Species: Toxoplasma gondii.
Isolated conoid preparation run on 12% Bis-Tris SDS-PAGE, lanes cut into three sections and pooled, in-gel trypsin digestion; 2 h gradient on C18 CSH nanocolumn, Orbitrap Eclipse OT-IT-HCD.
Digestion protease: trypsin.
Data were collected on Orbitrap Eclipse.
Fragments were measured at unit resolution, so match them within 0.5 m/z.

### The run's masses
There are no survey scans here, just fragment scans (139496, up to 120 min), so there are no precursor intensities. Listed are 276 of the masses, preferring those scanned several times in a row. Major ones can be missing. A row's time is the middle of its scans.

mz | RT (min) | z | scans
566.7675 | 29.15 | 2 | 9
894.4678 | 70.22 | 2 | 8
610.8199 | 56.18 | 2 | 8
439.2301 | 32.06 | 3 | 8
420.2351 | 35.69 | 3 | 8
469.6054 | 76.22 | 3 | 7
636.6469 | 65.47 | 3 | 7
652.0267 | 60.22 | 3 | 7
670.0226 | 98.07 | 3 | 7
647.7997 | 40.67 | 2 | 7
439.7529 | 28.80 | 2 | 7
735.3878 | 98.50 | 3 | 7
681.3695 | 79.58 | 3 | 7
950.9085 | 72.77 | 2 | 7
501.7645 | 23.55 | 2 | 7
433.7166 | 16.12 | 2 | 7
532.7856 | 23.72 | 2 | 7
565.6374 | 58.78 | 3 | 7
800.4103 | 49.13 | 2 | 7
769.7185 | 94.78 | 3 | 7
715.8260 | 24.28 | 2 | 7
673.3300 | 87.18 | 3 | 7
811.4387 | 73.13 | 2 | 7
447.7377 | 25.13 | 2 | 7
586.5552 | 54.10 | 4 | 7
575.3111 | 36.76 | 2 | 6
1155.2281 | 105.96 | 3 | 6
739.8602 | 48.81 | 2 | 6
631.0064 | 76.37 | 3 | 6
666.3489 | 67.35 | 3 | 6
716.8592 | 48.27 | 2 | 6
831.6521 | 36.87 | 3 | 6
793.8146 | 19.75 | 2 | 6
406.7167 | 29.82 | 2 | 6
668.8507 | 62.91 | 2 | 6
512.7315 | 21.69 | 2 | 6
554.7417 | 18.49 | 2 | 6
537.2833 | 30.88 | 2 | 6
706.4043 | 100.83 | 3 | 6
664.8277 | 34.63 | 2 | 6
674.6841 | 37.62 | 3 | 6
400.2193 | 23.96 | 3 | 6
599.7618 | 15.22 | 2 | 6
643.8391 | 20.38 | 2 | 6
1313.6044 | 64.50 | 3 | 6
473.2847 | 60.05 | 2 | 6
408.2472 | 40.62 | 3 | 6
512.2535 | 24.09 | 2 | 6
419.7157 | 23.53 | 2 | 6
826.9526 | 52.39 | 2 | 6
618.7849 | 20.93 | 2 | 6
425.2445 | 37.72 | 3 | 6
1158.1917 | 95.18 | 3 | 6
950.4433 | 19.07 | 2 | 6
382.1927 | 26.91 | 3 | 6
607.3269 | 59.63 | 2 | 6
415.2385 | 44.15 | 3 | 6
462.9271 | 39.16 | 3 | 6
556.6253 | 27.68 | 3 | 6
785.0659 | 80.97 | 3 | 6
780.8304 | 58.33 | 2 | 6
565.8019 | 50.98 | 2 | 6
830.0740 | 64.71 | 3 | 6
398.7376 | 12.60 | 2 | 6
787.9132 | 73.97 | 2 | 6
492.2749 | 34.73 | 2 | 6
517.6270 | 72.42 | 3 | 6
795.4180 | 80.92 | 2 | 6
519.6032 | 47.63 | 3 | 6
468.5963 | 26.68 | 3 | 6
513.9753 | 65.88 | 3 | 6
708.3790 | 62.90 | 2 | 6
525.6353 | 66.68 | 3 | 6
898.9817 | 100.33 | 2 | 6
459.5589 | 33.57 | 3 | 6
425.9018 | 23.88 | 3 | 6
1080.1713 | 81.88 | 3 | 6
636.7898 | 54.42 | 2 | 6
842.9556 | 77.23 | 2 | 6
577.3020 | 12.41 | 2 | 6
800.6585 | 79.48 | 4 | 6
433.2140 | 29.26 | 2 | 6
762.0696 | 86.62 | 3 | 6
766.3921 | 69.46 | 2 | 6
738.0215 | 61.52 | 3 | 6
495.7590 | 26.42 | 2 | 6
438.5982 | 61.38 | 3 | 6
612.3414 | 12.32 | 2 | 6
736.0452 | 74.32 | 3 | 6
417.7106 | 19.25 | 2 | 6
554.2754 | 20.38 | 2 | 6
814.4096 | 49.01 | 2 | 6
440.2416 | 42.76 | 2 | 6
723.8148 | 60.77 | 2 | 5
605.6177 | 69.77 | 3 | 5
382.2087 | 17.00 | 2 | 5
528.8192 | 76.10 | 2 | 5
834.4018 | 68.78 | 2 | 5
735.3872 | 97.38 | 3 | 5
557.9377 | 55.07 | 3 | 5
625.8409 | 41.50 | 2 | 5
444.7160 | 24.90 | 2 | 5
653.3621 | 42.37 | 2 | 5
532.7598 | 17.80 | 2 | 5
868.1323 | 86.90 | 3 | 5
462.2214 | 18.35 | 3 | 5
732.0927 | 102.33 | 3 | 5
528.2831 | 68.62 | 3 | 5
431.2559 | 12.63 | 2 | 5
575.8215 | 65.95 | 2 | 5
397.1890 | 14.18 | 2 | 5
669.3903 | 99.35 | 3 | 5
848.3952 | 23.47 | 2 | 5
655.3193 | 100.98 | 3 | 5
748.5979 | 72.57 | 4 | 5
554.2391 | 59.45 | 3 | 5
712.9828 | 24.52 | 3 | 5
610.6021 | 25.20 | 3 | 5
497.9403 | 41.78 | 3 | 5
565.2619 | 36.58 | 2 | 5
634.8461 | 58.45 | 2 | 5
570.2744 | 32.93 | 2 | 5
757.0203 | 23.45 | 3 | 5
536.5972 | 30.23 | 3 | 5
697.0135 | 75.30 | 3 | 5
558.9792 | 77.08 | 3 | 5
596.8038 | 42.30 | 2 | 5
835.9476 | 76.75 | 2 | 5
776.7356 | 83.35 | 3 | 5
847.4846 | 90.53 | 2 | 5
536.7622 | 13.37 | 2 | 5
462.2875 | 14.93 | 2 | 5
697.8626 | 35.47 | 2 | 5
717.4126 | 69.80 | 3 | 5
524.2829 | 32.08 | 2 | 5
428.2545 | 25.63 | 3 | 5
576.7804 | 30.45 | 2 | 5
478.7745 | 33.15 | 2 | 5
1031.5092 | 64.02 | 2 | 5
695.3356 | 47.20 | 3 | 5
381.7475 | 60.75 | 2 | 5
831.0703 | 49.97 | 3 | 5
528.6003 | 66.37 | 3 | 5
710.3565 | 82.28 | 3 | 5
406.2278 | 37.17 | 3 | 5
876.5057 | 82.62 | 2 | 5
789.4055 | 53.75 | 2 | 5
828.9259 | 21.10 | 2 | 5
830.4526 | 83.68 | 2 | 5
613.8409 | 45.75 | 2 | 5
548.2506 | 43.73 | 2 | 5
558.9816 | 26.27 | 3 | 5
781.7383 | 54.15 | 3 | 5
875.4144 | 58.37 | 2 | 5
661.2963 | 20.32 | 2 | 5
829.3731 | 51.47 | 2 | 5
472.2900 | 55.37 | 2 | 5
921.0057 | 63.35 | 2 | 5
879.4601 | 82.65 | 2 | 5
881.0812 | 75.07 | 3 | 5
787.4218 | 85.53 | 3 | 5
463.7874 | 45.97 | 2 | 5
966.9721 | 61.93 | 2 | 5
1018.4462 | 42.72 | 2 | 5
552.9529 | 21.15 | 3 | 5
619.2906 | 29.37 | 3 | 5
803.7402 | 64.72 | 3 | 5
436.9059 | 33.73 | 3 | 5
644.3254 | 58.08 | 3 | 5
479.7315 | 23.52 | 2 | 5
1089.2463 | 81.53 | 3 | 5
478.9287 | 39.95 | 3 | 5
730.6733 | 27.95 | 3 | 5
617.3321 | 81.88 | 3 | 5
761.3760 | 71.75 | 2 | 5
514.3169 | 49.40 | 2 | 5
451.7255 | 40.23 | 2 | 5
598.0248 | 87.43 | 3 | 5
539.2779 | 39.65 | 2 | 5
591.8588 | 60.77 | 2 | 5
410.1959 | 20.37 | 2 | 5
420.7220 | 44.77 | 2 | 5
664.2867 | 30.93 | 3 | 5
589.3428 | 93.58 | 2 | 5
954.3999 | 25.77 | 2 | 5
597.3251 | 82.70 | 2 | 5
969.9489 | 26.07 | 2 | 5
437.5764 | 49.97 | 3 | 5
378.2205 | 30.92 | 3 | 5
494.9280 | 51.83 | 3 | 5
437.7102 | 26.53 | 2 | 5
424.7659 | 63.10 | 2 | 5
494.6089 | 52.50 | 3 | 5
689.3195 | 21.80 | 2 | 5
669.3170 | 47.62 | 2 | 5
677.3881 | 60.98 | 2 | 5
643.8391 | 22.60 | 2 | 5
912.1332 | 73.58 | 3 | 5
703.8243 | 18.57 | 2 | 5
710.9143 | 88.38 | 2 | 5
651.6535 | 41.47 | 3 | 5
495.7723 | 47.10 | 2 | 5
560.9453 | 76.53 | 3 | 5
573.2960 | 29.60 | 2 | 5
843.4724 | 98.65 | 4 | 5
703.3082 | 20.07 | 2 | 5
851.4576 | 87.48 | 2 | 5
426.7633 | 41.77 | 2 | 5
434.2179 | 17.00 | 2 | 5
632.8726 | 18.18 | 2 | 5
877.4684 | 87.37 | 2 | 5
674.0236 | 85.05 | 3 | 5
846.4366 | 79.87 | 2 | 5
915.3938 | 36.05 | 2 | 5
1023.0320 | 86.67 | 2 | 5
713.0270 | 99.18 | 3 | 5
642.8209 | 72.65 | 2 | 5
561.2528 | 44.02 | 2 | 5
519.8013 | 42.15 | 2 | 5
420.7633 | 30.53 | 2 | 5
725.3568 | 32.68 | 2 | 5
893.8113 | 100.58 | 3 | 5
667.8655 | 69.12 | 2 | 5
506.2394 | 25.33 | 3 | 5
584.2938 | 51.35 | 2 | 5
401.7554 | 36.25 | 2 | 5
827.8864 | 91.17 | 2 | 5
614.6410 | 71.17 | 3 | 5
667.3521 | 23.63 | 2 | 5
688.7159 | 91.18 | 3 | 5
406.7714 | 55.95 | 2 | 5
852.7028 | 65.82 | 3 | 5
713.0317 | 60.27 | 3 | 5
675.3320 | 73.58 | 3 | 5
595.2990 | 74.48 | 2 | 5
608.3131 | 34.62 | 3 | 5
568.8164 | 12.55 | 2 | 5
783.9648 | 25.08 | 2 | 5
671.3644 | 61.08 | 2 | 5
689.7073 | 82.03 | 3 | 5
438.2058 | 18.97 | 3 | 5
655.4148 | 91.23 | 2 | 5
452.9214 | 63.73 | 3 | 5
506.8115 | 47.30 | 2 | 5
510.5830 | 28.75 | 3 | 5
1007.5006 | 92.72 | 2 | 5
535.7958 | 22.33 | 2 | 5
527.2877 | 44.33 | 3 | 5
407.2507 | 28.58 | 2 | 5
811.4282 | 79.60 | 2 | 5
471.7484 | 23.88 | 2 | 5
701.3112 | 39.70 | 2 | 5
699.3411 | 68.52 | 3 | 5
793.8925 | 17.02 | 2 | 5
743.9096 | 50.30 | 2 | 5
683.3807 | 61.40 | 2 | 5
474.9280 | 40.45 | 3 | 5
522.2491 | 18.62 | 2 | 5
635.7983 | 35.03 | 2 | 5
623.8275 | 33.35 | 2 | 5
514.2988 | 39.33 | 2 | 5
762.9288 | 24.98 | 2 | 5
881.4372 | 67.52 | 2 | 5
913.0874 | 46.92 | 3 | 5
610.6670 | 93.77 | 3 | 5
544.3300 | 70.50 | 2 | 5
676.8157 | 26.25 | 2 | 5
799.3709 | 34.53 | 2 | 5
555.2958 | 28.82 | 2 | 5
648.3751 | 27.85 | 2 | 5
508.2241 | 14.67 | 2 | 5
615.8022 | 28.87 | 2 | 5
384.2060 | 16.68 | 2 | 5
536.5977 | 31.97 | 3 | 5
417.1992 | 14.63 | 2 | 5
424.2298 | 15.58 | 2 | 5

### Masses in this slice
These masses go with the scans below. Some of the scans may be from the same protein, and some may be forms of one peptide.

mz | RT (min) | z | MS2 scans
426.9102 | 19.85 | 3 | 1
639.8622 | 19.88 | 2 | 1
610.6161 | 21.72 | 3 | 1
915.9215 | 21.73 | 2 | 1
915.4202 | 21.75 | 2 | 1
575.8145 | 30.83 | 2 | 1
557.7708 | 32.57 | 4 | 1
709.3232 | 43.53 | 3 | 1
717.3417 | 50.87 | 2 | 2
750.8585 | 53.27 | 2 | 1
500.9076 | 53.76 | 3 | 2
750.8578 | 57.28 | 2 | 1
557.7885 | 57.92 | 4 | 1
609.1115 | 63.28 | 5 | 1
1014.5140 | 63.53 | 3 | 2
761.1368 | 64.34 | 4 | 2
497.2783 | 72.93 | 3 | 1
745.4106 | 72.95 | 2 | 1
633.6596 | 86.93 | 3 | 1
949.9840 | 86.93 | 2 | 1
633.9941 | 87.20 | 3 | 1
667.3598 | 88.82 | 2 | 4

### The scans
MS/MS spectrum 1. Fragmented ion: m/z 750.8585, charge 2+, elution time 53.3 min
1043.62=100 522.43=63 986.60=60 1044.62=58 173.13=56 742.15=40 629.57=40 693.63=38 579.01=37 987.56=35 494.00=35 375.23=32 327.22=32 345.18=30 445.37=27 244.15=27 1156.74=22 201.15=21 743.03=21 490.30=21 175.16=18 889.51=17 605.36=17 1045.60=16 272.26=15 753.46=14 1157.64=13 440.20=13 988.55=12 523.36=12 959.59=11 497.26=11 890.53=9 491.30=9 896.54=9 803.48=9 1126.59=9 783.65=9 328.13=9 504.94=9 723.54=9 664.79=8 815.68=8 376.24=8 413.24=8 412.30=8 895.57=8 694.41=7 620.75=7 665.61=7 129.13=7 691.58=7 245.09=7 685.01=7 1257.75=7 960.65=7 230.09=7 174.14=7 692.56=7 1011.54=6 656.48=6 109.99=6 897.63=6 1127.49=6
Suggested sequence: DGATLGPHFDDSLR (confidence 0.99)
Peak annotations: 175.16 = y1 | 375.23 = y3 | 490.30 = y4 | 605.36 = y5 | 889.51 = y7 | 445.37 = y7^2 | 986.60 = y8 | 494.00 = y8^2 | 1043.62 = y9 | 522.43 = y9^2 | 1156.74 = y10 | 579.01 = y10^2 | 1257.75 = y11 | 629.57 = y11^2 | 664.79 = y12^2 | 693.63 = y13^2 | 173.13 = b2 | 244.15 = b3 | 345.18 = b4 | 896.54 = b9 | 1011.54 = b10 | 1126.59 = b11 | 327.22 = b4-H2O | 440.20 = b5-H2O | 497.26 = b6-H2O | 742.15 = parent-H2O^2 | 109.99 = imm H | 376.24 = y3 13C | 491.30 = y4 13C | 890.53 = y7 13C | 897.63 = b9 13C | 987.56 = y8 13C | 1044.62 = y9 13C | 1127.49 = b11 13C | 1157.64 = y10 13C

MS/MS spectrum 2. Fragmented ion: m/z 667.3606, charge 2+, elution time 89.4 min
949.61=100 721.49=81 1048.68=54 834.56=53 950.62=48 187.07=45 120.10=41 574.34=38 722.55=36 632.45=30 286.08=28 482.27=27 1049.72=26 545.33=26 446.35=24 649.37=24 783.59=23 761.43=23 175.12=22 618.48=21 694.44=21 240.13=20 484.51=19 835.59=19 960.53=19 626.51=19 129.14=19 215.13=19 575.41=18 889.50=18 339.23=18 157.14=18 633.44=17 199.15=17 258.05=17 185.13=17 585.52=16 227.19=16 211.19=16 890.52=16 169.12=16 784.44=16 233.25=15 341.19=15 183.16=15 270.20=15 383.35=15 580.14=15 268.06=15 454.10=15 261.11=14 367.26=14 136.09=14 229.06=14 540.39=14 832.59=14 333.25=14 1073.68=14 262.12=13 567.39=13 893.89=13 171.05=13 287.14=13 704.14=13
Suggested sequence: EGVVDLFQLASR (confidence 0.99)
Peak annotations: 175.12 = y1 | 333.25 = y3 | 446.35 = y4 | 574.34 = y5 | 721.49 = y6 | 834.56 = y7 | 949.61 = y8 | 1048.68 = y9 | 187.07 = b2 | 286.08 = b3 | 157.14 = y1-H2O | 169.12 = b2-H2O | 367.26 = b4-H2O | 482.27 = b5-H2O | 120.10 = imm F | 575.41 = y5 13C | 722.55 = y6 13C | 835.59 = y7 13C | 950.62 = y8 13C | 1049.72 = y9 13C

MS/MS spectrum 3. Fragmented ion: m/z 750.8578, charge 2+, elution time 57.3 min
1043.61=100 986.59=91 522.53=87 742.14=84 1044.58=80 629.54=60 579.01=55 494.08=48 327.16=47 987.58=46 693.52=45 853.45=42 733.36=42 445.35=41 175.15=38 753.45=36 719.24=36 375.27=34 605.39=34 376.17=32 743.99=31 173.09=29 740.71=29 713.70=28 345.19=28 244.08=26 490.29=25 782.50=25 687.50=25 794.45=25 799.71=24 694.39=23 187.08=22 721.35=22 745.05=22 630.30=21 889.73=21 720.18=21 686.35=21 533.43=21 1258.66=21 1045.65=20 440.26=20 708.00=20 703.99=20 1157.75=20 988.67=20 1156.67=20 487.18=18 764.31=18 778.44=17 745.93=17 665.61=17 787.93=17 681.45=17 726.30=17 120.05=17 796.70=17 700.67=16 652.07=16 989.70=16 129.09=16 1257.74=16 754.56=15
The same precursor as scan 1, but 4 min later. The peaks in common include that scan's y8^2, y9, y9^2, y10, y10^2, y11, y11^2 and y13^2.
Suggested sequence: DGATLGPHFDDSLR (confidence 0.99)
Peak annotations: 175.15 = y1 | 375.27 = y3 | 490.29 = y4 | 605.39 = y5 | 445.35 = y7^2 | 986.59 = y8 | 494.08 = y8^2 | 1043.61 = y9 | 522.53 = y9^2 | 1156.67 = y10 | 579.01 = y10^2 | 1257.74 = y11 | 629.54 = y11^2 | 693.52 = y13^2 | 173.09 = b2 | 244.08 = b3 | 345.19 = b4 | 327.16 = b4-H2O | 440.26 = b5-H2O | 721.35 = a8 | 742.14 = parent-H2O^2 | 120.05 = imm F | 987.58 = y8 13C | 1044.58 = y9 13C

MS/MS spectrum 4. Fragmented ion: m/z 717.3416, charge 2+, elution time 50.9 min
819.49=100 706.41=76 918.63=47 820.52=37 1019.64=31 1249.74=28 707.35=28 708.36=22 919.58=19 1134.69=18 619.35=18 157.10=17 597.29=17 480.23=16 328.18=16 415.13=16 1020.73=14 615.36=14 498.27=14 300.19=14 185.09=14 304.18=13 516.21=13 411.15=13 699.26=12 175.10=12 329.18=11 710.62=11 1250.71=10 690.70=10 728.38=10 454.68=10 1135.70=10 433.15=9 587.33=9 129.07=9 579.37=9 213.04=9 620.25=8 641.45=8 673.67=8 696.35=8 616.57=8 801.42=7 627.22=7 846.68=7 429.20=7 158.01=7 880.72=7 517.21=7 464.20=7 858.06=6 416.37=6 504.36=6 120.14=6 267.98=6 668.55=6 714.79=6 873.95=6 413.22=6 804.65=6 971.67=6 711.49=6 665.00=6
Suggested sequence: SPDDTVLSSVEER (confidence 0.99)
Peak annotations: 175.10 = y1 | 304.18 = y2 | 433.15 = y3 | 619.35 = y5 | 706.41 = y6 | 819.49 = y7 | 918.63 = y8 | 1019.64 = y9 | 1134.69 = y10 | 1249.74 = y11 | 185.09 = b2 | 300.19 = b3 | 415.13 = b4 | 516.21 = b5 | 615.36 = b6 | 728.38 = b7 | 801.42 = y7-H2O | 665.00 = y12-H2O^2 | 498.27 = b5-H2O | 597.29 = b6-H2O | 587.33 = a6 | 157.10 = a2 or y1-H2O | 620.25 = y5 13C | 707.35 = y6 13C | 820.52 = y7 13C | 919.58 = y8 13C | 1020.73 = y9 13C | 1135.70 = y10 13C | 1250.71 = y11 13C

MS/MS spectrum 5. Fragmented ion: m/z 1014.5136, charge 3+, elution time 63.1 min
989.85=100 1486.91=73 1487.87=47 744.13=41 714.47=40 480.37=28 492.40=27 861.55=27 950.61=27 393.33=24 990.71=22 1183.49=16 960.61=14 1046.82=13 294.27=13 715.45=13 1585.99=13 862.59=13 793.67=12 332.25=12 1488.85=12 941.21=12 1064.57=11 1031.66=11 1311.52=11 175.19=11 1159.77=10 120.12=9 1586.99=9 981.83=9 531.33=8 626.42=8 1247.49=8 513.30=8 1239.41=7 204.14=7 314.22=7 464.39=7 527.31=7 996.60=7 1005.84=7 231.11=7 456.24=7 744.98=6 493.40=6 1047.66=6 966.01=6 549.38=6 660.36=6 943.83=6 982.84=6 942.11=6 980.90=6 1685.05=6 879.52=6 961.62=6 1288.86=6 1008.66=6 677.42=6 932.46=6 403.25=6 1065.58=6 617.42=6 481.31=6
Suggested sequence: FTTAGAQGSENPPVVVPTEQAVFPHPHAR (confidence 0.99)
Peak annotations: 175.19 = y1 | 480.37 = y4 | 617.42 = y5 | 714.47 = y6 | 861.55 = y7 | 960.61 = y8 | 1031.66 = y9 | 1159.77 = y10 | 1288.86 = y11 | 1486.91 = y13 | 744.13 = y13^2 | 1585.99 = y14 | 793.67 = y14^2 | 1685.05 = y15 | 941.21 = y17^2 | 989.85 = y18^2 | 1046.82 = y19^2 | 1183.49 = y22^2 | 1247.49 = y23^2 | 1311.52 = y25^2 | 549.38 = b6 | 677.42 = b7 | 950.61 = b10 | 1064.57 = b11 | 231.11 = b2-H2O | 332.25 = b3-H2O | 403.25 = b4-H2O | 531.33 = b6-H2O | 932.46 = b10-H2O | 393.33 = a4 | 1008.66 = parent-H2O^3 | 120.12 = imm F | 481.31 = y4 13C | 715.45 = y6 13C | 862.59 = y7 13C | 961.62 = y8 13C | 1065.58 = b11 13C | 1487.87 = y13 13C | 1586.99 = y14 13C

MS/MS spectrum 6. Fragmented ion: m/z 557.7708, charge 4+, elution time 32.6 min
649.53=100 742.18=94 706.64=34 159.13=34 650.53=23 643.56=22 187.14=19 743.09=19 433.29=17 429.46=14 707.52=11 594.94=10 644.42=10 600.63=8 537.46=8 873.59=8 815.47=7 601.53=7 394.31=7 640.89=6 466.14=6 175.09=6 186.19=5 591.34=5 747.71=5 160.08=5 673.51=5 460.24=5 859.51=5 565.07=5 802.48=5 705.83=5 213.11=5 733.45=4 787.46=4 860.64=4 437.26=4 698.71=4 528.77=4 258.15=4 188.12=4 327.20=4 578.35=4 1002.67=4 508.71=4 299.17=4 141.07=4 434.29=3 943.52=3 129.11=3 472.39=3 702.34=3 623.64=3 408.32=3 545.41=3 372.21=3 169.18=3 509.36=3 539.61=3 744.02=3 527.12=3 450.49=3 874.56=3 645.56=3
Suggested sequence: DPM[Oxidation]REGLQPDAEAEGAKIER (confidence 0.99)
Peak annotations: 175.09 = y1 | 545.41 = y4 | 673.51 = y6 | 802.48 = y7 | 873.59 = y8 | 1002.67 = y9 | 537.46 = y10^2 | 594.94 = y11^2 | 643.56 = y12^2 | 429.46 = y12^3 | 213.11 = b2 | 702.34 = b6 | 815.47 = b7 | 943.52 = b8 | 578.35 = b10^2 | 874.56 = y8 13C

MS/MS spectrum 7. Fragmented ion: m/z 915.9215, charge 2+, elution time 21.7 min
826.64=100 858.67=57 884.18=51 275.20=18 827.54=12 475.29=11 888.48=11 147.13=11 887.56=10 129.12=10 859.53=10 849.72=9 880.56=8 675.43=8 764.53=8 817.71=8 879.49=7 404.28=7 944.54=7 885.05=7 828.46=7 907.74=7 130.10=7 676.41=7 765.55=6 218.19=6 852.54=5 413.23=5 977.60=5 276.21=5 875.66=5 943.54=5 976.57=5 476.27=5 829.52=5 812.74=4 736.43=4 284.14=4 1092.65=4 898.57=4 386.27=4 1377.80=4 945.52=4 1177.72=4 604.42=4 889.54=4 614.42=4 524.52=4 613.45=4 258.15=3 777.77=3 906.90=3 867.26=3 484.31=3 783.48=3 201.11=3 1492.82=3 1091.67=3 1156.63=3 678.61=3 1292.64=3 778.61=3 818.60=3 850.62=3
Suggested sequence: DPM[Oxidation]REGLQPDAEAEGAK at M+1 (confidence 0.85) or DPM[Oxidation]REGLQ[Deamidated]PDAEAEGAK (confidence 0.15)
Deamidation and a 13C precursor both add about 1 Da.
Peak annotations, taking the likeliest candidate: 147.13 = y1 | 218.19 = y2 | 275.20 = y3 | 404.28 = y4 | 475.29 = y5 | 604.42 = y6 | 675.43 = y7 | 887.56 = y9 | 943.54 = b8 | 129.12 = y1-H2O | 201.11 = y2-NH3 | 258.15 = y3-NH3 | 386.27 = y4-H2O

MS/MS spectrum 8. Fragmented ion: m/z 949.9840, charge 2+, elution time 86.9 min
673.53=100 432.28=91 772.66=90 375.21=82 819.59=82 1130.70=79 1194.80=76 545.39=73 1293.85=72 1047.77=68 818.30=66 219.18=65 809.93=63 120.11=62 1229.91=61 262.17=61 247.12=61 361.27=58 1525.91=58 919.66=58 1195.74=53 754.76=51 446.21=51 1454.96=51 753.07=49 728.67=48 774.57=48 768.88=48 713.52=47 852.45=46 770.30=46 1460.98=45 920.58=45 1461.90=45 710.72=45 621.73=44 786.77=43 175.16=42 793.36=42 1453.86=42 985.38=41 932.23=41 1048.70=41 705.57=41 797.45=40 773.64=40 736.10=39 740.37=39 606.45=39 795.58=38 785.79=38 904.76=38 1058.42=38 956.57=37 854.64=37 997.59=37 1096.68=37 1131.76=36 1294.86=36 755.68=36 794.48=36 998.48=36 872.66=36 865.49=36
Suggested sequence: FVQAC[Carbamidomethyl]VM[Oxidation]QFVQIAVSR (confidence 0.99)
Peak annotations: 175.16 = y1 | 262.17 = y2 | 361.27 = y3 | 432.28 = y4 | 545.39 = y5 | 673.53 = y6 | 772.66 = y7 | 919.66 = y8 | 1047.77 = y9 | 1194.80 = y10 | 1293.85 = y11 | 1453.86 = y12 | 247.12 = b2 | 375.21 = b3 | 446.21 = b4 | 606.45 = b5 | 705.57 = b6 | 852.45 = b7 | 219.18 = a2 | 773.64 = y7 13C | 1048.70 = y9 13C | 1195.74 = y10 13C | 1294.86 = y11 13C

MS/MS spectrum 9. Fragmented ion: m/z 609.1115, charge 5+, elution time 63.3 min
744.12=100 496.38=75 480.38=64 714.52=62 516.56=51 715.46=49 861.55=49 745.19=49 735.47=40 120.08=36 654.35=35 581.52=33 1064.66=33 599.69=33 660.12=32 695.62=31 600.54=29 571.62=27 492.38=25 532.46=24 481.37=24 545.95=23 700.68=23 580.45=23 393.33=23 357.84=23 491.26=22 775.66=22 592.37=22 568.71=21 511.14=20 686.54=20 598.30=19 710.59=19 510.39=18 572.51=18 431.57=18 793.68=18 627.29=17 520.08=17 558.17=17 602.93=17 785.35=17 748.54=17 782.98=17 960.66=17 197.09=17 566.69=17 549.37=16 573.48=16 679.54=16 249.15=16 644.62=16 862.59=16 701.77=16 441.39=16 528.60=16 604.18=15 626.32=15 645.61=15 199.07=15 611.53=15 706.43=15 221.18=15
The same neutral mass as scan 5, in a different charge state and at about the same time. Recurring here: scan 5's b6, b11, y4, y6, y7, y8, y13^2 and y14^2.
Suggested sequence: FTTAGAQGSENPPVVVPTEQAVFPHPHAR (confidence 0.99)
Peak annotations: 480.38 = y4 | 714.52 = y6 | 357.84 = y6^2 | 861.55 = y7 | 431.57 = y7^2 | 960.66 = y8 | 516.56 = y9^2 | 580.45 = y10^2 | 695.62 = y12^2 | 744.12 = y13^2 | 793.68 = y14^2 | 660.12 = y18^3 | 249.15 = b2 | 549.37 = b6 | 1064.66 = b11 | 581.52 = b12^2 | 679.54 = b14^2 | 221.18 = a2 | 393.33 = a4 | 120.08 = imm F | 481.37 = y4 13C | 862.59 = y7 13C

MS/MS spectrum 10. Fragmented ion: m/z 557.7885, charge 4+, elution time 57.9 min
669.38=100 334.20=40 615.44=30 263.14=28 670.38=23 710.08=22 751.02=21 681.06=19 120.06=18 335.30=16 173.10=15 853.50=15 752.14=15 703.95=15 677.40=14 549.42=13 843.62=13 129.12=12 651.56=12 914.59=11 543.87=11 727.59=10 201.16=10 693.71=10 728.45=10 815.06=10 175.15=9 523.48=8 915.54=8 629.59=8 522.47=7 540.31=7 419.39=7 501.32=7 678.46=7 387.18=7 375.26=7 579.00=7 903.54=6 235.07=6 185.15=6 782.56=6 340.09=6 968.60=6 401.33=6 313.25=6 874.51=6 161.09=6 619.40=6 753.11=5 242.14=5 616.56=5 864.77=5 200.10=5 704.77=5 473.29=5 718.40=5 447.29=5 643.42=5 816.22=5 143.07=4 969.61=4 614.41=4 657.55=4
Compared with scan 1, this peptide measures about 727.42 Da heavier. The peaks in common include scan 1's y1, y3, y10^2, y11^2 and y13^2.
Suggested sequence: TSAQLVKDGATLGPHFDDSLR (confidence 0.99)
Peak annotations: 175.15 = y1 | 375.26 = y3 | 579.00 = y10^2 | 629.59 = y11^2 | 693.71 = y13^2 | 751.02 = y14^2 | 815.06 = y15^2 | 543.87 = y15^3 | 681.06 = y19^3 | 710.08 = y20^3 | 501.32 = b5 | 843.62 = b8 | 242.14 = b3-H2O | 161.09 = a2 | 120.06 = imm F

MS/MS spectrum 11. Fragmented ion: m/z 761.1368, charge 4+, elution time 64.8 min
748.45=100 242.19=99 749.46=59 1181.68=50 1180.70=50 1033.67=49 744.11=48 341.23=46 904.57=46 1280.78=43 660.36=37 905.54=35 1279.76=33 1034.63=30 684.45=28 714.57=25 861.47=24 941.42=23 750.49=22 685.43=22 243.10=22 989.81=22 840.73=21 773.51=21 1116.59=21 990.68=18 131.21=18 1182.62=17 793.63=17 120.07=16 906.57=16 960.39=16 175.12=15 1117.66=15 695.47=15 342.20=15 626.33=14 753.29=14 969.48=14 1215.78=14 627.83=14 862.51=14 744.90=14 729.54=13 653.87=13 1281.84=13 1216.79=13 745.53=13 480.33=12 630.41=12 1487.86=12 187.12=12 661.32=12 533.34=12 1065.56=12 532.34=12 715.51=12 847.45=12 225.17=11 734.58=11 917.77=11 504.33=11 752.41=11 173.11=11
Same neutral mass as scan 5, at another charge, but 2 min later. The peaks in common include that scan's y4, y6, y7, y8, y13^2, y14^2, y17^2 and y18^2.
Suggested sequence: FTTAGAQGSENPPVVVPTEQAVFPHPHAR (confidence 0.90)
Peak annotations: 175.12 = y1 | 480.33 = y4 | 714.57 = y6 | 861.47 = y7 | 960.39 = y8 | 695.47 = y12^2 | 744.11 = y13^2 | 793.63 = y14^2 | 941.42 = y17^2 | 627.83 = y17^3 | 989.81 = y18^2 | 660.36 = y18^3 or b7-NH3 | 120.07 = imm F | 715.51 = y6 13C | 862.51 = y7 13C

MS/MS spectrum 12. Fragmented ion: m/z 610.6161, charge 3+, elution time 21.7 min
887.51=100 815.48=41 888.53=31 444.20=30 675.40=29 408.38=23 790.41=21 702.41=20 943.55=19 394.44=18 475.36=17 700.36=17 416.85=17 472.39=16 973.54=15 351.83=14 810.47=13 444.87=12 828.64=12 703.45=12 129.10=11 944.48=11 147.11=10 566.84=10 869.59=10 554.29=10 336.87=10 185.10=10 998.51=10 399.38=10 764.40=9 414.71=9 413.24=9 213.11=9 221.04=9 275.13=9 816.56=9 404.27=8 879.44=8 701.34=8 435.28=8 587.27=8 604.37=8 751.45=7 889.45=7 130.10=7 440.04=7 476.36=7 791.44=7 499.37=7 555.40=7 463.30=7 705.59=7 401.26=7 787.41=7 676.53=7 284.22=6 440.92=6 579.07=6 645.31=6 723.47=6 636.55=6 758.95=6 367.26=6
Against scan 6, the neutral mass is about 398.23 Da lighter. Shared peaks include scan 6's b2, b6, b7 and b8. Shifted by that mass: scan 6's y4 to 147.11 (y1 here), y6 to 275.13 (y3 here), y7 to 404.27 (y4 here), y8 to 475.36 (y5 here), y9 to 604.37 (y6 here).
Suggested sequence: DPM[Oxidation]REGLQPDAEAEGAK (confidence 0.99)
Peak annotations: 147.11 = y1 | 275.13 = y3 | 404.27 = y4 | 475.36 = y5 | 604.37 = y6 | 675.40 = y7 | 790.41 = y8 | 887.51 = y9 | 444.20 = y9^2 | 213.11 = b2 | 645.31 = b5 | 702.41 = b6 | 351.83 = b6^2 | 815.48 = b7 | 408.38 = b7^2 | 943.55 = b8 | 472.39 = b8^2 | 587.27 = y6-NH3 | 435.28 = y9-H2O^2 | 998.51 = y10-NH3 | 463.30 = b8-H2O^2 | 185.10 = a2 | 476.36 = y5 13C | 676.53 = y7 13C | 703.45 = b6 13C | 791.44 = y8 13C | 816.56 = b7 13C | 888.53 = y9 13C | 944.48 = b8 13C

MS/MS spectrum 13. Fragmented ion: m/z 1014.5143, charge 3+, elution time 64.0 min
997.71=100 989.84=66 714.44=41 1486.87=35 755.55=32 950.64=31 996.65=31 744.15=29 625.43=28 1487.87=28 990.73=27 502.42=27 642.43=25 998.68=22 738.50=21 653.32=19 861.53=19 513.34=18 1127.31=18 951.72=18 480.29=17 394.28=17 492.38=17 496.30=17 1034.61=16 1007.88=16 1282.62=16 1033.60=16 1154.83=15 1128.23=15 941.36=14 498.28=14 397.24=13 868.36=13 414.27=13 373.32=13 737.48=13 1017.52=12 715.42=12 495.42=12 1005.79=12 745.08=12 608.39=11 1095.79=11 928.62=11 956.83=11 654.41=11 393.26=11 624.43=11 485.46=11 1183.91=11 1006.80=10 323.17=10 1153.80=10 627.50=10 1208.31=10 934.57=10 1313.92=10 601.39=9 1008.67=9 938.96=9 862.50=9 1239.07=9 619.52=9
The same neutral mass as scan 9, at another charge. Recurring here: scan 9's y4, y6, y7 and y13^2.
Suggested sequence: FTTAGAQGSENPPVVVPTEQAVFPHPHAR (confidence 0.90)
Peak annotations: 480.29 = y4 | 714.44 = y6 | 861.53 = y7 | 1486.87 = y13 | 744.15 = y13^2 | 941.36 = y17^2 | 989.84 = y18^2 | 1154.83 = y21^2 | 1282.62 = y24^2 | 393.26 = a4 | 950.64 = b10 or b28-H2O^3 | 715.42 = y6 13C | 862.50 = y7 13C | 1487.87 = y13 13C

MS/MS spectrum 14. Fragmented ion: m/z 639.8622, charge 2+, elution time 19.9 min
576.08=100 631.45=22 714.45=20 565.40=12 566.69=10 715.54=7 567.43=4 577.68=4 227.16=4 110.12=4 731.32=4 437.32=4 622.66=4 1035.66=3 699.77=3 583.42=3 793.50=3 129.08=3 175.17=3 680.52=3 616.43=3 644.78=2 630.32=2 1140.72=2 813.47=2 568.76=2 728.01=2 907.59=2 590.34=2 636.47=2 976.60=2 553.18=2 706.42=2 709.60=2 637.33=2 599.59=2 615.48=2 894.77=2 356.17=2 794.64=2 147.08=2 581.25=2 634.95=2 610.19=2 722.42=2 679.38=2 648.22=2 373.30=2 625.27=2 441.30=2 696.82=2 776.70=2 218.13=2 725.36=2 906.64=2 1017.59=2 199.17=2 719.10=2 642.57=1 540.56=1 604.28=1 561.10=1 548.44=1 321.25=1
Suggested sequence: SREIIDVYRK (confidence 0.99)
Peak annotations: 565.40 = y4 | 680.52 = y5 | 793.50 = y6 | 1035.66 = y8 | 714.45 = b6 | 813.47 = b7 | 976.60 = b8 | 566.69 = b9^2 | 129.08 = y1-H2O | 227.16 = b2-NH3 | 715.54 = b6 13C | 794.64 = y6 13C

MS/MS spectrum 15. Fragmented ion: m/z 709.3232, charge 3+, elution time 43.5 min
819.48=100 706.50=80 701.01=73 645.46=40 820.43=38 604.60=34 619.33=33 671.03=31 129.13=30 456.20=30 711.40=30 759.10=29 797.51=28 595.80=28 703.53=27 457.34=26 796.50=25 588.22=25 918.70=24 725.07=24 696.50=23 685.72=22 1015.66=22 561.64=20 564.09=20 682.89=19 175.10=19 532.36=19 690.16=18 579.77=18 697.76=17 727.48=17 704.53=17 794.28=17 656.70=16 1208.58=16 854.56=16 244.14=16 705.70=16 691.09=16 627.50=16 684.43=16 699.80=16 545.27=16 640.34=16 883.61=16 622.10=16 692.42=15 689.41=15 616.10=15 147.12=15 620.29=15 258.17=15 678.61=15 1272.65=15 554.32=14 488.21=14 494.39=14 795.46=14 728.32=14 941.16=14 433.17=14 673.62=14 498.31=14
Relative to scan 4, the neutral mass is about 692.28 Da heavier. The peaks in common include scan 4's y3, y5, y6, y7 and y8. Moved by the same mass: that scan's b5 to 1208.58 (b12 here).
Suggested sequence: SSGM[Oxidation]DAKSPDDTVLSSVEER (confidence 0.99)
Peak annotations: 433.17 = y3 | 532.36 = y4 | 619.33 = y5 | 706.50 = y6 | 819.48 = y7 | 918.70 = y8 | 494.39 = b5 | 554.32 = b11^2 | 1208.58 = b12 | 604.60 = b12^2 | 689.41 = y6-NH3 | 595.80 = b12-H2O^2 | 147.12 = a2 | 175.10 = b2 or y1 | 545.27 = y15^3 or b11-H2O^2 | 645.46 = b13-H2O^2 or y18-H2O^3 | 703.53 = parent-H2O^3 | 620.29 = y5 13C | 820.43 = y7 13C

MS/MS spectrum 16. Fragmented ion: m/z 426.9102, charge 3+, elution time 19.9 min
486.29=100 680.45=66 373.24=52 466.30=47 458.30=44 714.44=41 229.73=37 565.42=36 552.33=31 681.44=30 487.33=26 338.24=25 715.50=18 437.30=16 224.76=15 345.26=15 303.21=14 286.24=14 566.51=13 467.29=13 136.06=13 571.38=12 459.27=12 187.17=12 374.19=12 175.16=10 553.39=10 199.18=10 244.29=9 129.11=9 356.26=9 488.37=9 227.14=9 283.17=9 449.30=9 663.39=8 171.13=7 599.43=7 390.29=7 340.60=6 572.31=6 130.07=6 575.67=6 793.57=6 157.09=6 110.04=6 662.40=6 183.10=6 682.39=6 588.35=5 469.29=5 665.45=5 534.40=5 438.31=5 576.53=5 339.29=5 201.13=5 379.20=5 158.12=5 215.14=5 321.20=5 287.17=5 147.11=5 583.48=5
The same neutral mass as scan 14, at another charge and at about the same time. The peaks in common include that scan's b6, y4, y5 and y6.
Suggested sequence: SREIIDVYRK (confidence 0.99)
Peak annotations: 147.11 = y1 | 303.21 = y2 | 466.30 = y3 | 565.42 = y4 | 680.45 = y5 | 793.57 = y6 | 373.24 = b3 | 187.17 = b3^2 | 486.29 = b4 | 599.43 = b5 | 714.44 = b6 | 129.11 = y1-H2O | 286.24 = y2-NH3 | 449.30 = y3-NH3 | 662.40 = y5-H2O | 663.39 = y5-NH3 | 227.14 = b2-NH3 | 356.26 = b3-NH3 | 469.29 = b4-NH3 | 345.26 = a3 | 458.30 = a4 | 136.06 = imm Y | 374.19 = b3 13C | 467.29 = y3 13C | 487.33 = b4 13C | 566.51 = y4 13C | 681.44 = y5 13C | 715.50 = b6 13C

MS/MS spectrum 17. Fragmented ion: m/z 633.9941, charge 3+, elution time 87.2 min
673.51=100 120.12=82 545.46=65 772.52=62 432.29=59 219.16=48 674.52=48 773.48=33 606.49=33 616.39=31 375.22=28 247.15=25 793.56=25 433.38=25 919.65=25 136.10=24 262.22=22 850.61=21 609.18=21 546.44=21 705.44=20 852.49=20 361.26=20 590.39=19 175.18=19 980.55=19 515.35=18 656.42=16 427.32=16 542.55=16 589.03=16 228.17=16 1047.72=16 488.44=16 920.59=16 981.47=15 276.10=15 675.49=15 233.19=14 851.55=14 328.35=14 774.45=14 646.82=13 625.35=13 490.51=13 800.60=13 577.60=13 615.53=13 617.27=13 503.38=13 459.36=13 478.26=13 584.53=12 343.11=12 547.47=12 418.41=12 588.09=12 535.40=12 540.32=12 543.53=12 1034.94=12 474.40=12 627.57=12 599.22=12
Suggested sequence: FVQAC[Carbamidomethyl]VM[Oxidation]QFVQIAVSR at M+1 (confidence 0.99)
Peak annotations: 175.18 = y1 | 262.22 = y2 | 361.26 = y3 | 432.29 = y4 | 545.46 = y5 | 673.51 = y6 | 772.52 = y7 | 919.65 = y8 | 1047.72 = y9 | 247.15 = b2 | 375.22 = b3 | 606.49 = b5 | 705.44 = b6 | 852.49 = b7 | 980.55 = b8 | 656.42 = y6-NH3 | 219.16 = a2 | 120.12 = imm F | 546.44 = y5 13C | 674.52 = y6 13C | 773.48 = y7 13C | 920.59 = y8 13C | 981.47 = b8 13C

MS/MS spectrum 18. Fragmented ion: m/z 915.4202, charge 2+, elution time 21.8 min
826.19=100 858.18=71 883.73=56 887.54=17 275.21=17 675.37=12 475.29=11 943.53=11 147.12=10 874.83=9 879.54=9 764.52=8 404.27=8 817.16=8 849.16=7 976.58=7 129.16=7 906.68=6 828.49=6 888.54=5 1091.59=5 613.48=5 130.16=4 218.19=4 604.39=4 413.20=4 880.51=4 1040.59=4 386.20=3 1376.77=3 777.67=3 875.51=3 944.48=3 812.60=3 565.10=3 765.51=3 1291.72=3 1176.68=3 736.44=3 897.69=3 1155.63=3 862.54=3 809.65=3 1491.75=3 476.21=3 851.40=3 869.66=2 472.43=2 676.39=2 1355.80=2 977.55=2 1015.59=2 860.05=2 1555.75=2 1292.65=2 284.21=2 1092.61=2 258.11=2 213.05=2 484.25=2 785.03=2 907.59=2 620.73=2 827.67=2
The same neutral mass as scan 12, in a different charge state and at about the same time. The peaks in common include scan 12's b8, y1, y3, y4, y5, y6, y7 and y9.
Suggested sequence: DPM[Oxidation]REGLQPDAEAEGAK (confidence 0.99)
Peak annotations: 147.12 = y1 | 218.19 = y2 | 275.21 = y3 | 404.27 = y4 | 475.29 = y5 | 604.39 = y6 | 675.37 = y7 | 887.54 = y9 | 1015.59 = y10 | 858.18 = y16^2 | 213.05 = b2 | 943.53 = b8 | 1040.59 = b9 | 1155.63 = b10 | 1555.75 = b14 | 129.16 = y1-H2O | 258.11 = y3-NH3 | 386.20 = y4-H2O | 476.21 = y5 13C | 676.39 = y7 13C | 888.54 = y9 13C | 944.48 = b8 13C

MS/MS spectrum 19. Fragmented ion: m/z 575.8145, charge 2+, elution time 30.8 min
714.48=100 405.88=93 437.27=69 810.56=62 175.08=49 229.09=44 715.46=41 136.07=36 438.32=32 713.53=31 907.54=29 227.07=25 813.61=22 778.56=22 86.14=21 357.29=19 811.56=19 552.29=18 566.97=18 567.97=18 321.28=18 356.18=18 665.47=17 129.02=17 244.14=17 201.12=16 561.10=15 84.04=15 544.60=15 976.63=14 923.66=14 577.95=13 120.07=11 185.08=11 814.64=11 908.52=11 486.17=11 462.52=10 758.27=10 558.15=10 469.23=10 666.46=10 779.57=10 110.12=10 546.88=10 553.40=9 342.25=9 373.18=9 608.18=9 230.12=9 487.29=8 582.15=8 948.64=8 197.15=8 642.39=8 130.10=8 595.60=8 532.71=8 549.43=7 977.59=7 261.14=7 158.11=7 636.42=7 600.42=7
Compared with scan 16, this peptide measures about 128.09 Da lighter. Shared peaks include that scan's b3, b4 and b6. Moved by the same mass: that scan's y2 to 175.08 (y1 here), y4 to 437.27 (y3 here), y5 to 552.29 (y4 here), y6 to 665.47 (y5 here).
Suggested sequence: SREIIDVYR (confidence 0.99)
Peak annotations: 175.08 = y1 | 437.27 = y3 | 552.29 = y4 | 665.47 = y5 | 778.56 = y6 | 907.54 = y7 | 532.71 = y8^2 | 244.14 = b2 | 373.18 = b3 | 486.17 = b4 | 714.48 = b6 | 813.61 = b7 | 976.63 = b8 | 158.11 = y1-NH3 | 321.28 = y2-NH3 | 227.07 = b2-NH3 | 356.18 = b3-NH3 | 469.23 = b4-NH3 | 566.97 = parent-H2O^2 | 86.14 = imm L/I | 136.07 = imm Y | 715.46 = b6 13C | 779.57 = y6 13C | 814.64 = b7 13C | 908.52 = y7 13C | 977.59 = b8 13C

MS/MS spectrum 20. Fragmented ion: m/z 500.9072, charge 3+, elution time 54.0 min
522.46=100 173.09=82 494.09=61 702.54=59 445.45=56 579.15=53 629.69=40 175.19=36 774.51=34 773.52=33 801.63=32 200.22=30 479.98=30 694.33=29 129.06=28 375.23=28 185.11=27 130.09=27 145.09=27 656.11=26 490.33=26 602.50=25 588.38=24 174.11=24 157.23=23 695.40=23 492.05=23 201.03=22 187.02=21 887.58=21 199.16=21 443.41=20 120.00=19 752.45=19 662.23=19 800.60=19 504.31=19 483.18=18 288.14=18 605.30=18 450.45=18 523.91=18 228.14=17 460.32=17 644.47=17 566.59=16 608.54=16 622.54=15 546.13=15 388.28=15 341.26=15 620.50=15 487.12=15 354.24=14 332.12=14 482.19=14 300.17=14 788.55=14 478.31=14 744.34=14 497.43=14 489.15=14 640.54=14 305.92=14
Same neutral mass as scan 3, at another charge, but 3 min earlier. The peaks in common include that scan's y1, y4, y5, y7^2, y8^2, y9^2, y10^2 and y11^2.
Suggested sequence: DGATLGPHFDDSLR (confidence 0.99)
Peak annotations: 175.19 = y1 | 288.14 = y2 | 490.33 = y4 | 605.30 = y5 | 752.45 = y6 | 445.45 = y7^2 | 494.09 = y8^2 | 522.46 = y9^2 | 579.15 = y10^2 | 629.69 = y11^2 | 173.09 = b2 | 375.23 = y3 or b8^2 | 497.43 = b10-H2O^2 or b6-H2O | 120.00 = imm F

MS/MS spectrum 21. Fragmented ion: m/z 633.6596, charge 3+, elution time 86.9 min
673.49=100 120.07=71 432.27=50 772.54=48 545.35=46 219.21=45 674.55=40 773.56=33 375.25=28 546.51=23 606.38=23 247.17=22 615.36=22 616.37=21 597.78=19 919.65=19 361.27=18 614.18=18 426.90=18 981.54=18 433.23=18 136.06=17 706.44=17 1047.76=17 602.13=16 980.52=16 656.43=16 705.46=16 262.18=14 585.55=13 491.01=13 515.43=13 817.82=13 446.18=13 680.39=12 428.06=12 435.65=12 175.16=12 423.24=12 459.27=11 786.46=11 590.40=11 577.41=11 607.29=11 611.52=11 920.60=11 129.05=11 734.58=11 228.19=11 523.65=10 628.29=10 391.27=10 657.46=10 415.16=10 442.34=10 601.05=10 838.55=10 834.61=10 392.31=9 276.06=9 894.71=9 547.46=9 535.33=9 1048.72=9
The same neutral mass as scan 8, in a different charge state and at about the same time. The peaks in common include that scan's y2, y3, y4, y5, y6, y7, y8 and y9.
Suggested sequence: FVQAC[Carbamidomethyl]VM[Oxidation]QFVQIAVSR (confidence 0.99)
Peak annotations: 175.16 = y1 | 262.18 = y2 | 361.27 = y3 | 432.27 = y4 | 545.35 = y5 | 673.49 = y6 | 772.54 = y7 | 919.65 = y8 | 1047.76 = y9 | 597.78 = y10^2 | 247.17 = b2 | 375.25 = b3 | 606.38 = b5 | 705.46 = b6 | 980.52 = b8 | 491.01 = b8^2 | 734.58 = b12^2 | 656.43 = y6-NH3 | 219.21 = a2 | 120.07 = imm F | 433.23 = y4 13C | 607.29 = b5 13C | 674.55 = y6 13C | 920.60 = y8 13C | 1048.72 = y9 13C

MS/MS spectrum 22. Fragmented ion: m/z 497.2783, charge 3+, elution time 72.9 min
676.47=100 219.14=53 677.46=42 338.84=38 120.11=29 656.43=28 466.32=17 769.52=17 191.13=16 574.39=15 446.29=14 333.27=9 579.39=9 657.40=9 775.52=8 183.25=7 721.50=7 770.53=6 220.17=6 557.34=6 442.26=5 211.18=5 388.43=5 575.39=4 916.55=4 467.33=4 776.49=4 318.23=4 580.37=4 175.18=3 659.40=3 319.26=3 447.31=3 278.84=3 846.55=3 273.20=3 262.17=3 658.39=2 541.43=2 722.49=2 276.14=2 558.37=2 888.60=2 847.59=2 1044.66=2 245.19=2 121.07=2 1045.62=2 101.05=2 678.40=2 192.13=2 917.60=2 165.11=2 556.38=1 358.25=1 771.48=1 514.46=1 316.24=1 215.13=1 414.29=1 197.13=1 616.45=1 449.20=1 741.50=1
Against scan 2, the neutral mass is about 156.11 Da heavier. Recurring here: that scan's y1, y3, y4, y5 and y6. Moved by the same mass: that scan's b3 to 442.26 (b4 here).
Suggested sequence: REGVVDLFQLASR (confidence 0.99)
Peak annotations: 175.18 = y1 | 262.17 = y2 | 333.27 = y3 | 446.29 = y4 | 574.39 = y5 | 721.50 = y6 | 442.26 = b4 | 541.43 = b5 | 656.43 = b6 | 769.52 = b7 | 916.55 = b8 | 579.39 = b10^2 | 557.34 = y5-NH3 | 466.32 = y8-H2O^2 | 120.11 = imm F | 447.31 = y4 13C | 558.37 = y5-NH3 13C | 575.39 = y5 13C | 657.40 = b6 13C | 722.49 = y6 13C | 770.53 = b7 13C | 917.60 = b8 13C

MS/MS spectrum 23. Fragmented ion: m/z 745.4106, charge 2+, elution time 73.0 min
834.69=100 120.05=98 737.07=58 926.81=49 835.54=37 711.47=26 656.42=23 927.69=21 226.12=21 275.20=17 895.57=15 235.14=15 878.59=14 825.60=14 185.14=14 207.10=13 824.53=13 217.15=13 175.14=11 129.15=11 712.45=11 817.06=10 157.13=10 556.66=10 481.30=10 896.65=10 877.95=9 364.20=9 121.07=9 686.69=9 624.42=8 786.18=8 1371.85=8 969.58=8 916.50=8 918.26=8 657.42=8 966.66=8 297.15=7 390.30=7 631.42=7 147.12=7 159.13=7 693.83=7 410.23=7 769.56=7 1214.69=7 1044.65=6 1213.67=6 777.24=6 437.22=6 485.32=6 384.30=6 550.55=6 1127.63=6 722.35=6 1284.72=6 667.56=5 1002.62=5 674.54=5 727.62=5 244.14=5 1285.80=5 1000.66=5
The same neutral mass as scan 22, in a different charge state and at about the same time. Shared peaks include scan 22's b6, b7, b8 and y1.
Suggested sequence: REGVVDLFQLASR (confidence 0.98)
Peak annotations: 175.14 = y1 | 834.69 = y7 | 667.56 = y12^2 | 656.42 = b6 | 769.56 = b7 | 916.50 = b8 | 1044.65 = b9 | 157.13 = y1-H2O | 244.14 = y2-H2O | 129.15 = a1 | 120.05 = imm F | 657.42 = b6 13C | 835.54 = y7 13C

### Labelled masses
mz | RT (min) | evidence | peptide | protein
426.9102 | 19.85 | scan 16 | SREIIDVYRK | Uncharacterized protein (A0A7J6JZC8)
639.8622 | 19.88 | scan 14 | SREIIDVYRK | Uncharacterized protein (A0A7J6JZC8)
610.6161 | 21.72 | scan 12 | DPM[Oxidation]REGLQPDAEAEGAK | Uncharacterized protein (A0A7J6JZC8)
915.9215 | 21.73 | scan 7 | DPM[Oxidation]REGLQPDAEAEGAK at M+1 | Uncharacterized protein (A0A7J6JZC8)
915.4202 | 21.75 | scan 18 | DPM[Oxidation]REGLQPDAEAEGAK | Uncharacterized protein (A0A7J6JZC8)
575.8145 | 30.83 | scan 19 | SREIIDVYR | Uncharacterized protein (A0A7J6JZC8)
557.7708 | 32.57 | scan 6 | DPM[Oxidation]REGLQPDAEAEGAKIER | Uncharacterized protein (A0A7J6JZC8)
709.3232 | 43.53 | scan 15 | SSGM[Oxidation]DAKSPDDTVLSSVEER | Uncharacterized protein (A0A7J6JZC8)
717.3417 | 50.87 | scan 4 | SPDDTVLSSVEER | Uncharacterized protein (A0A7J6JZC8)
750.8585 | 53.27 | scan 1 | DGATLGPHFDDSLR | Uncharacterized protein (A0A7J6JZC8)
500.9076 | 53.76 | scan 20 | DGATLGPHFDDSLR | Uncharacterized protein (A0A7J6JZC8)
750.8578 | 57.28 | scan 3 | DGATLGPHFDDSLR | Uncharacterized protein (A0A7J6JZC8)
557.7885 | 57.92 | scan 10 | TSAQLVKDGATLGPHFDDSLR | Uncharacterized protein (A0A7J6JZC8)
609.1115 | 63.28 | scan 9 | FTTAGAQGSENPPVVVPTEQAVFPHPHAR | Uncharacterized protein (A0A7J6JZC8)
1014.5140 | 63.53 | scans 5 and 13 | FTTAGAQGSENPPVVVPTEQAVFPHPHAR | Uncharacterized protein (A0A7J6JZC8)
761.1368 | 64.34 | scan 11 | FTTAGAQGSENPPVVVPTEQAVFPHPHAR | Uncharacterized protein (A0A7J6JZC8)
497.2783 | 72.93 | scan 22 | REGVVDLFQLASR | Uncharacterized protein (A0A7J6JZC8)
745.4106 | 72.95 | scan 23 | REGVVDLFQLASR | Uncharacterized protein (A0A7J6JZC8)
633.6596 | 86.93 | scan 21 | FVQAC[Carbamidomethyl]VM[Oxidation]QFVQIAVSR | Uncharacterized protein (A0A7J6JZC8)
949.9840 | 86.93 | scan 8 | FVQAC[Carbamidomethyl]VM[Oxidation]QFVQIAVSR | Uncharacterized protein (A0A7J6JZC8)
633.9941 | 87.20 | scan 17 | FVQAC[Carbamidomethyl]VM[Oxidation]QFVQIAVSR at M+1 | Uncharacterized protein (A0A7J6JZC8)
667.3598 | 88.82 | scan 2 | EGVVDLFQLASR | Uncharacterized protein (A0A7J6JZC8)

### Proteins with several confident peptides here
- Scans 1, 2, 3, 4, 5, 6, 7, 8, 9, 10, 11, 12, 13, 14, 15, 16, 17, 18, 19, 20, 21, 22 and 23: 12 peptides of Uncharacterized protein (TGRH88_044710, A0A7J6JZC8). These scans cover residues 244-253, 267-279 and 290-395 of its 1010 residues.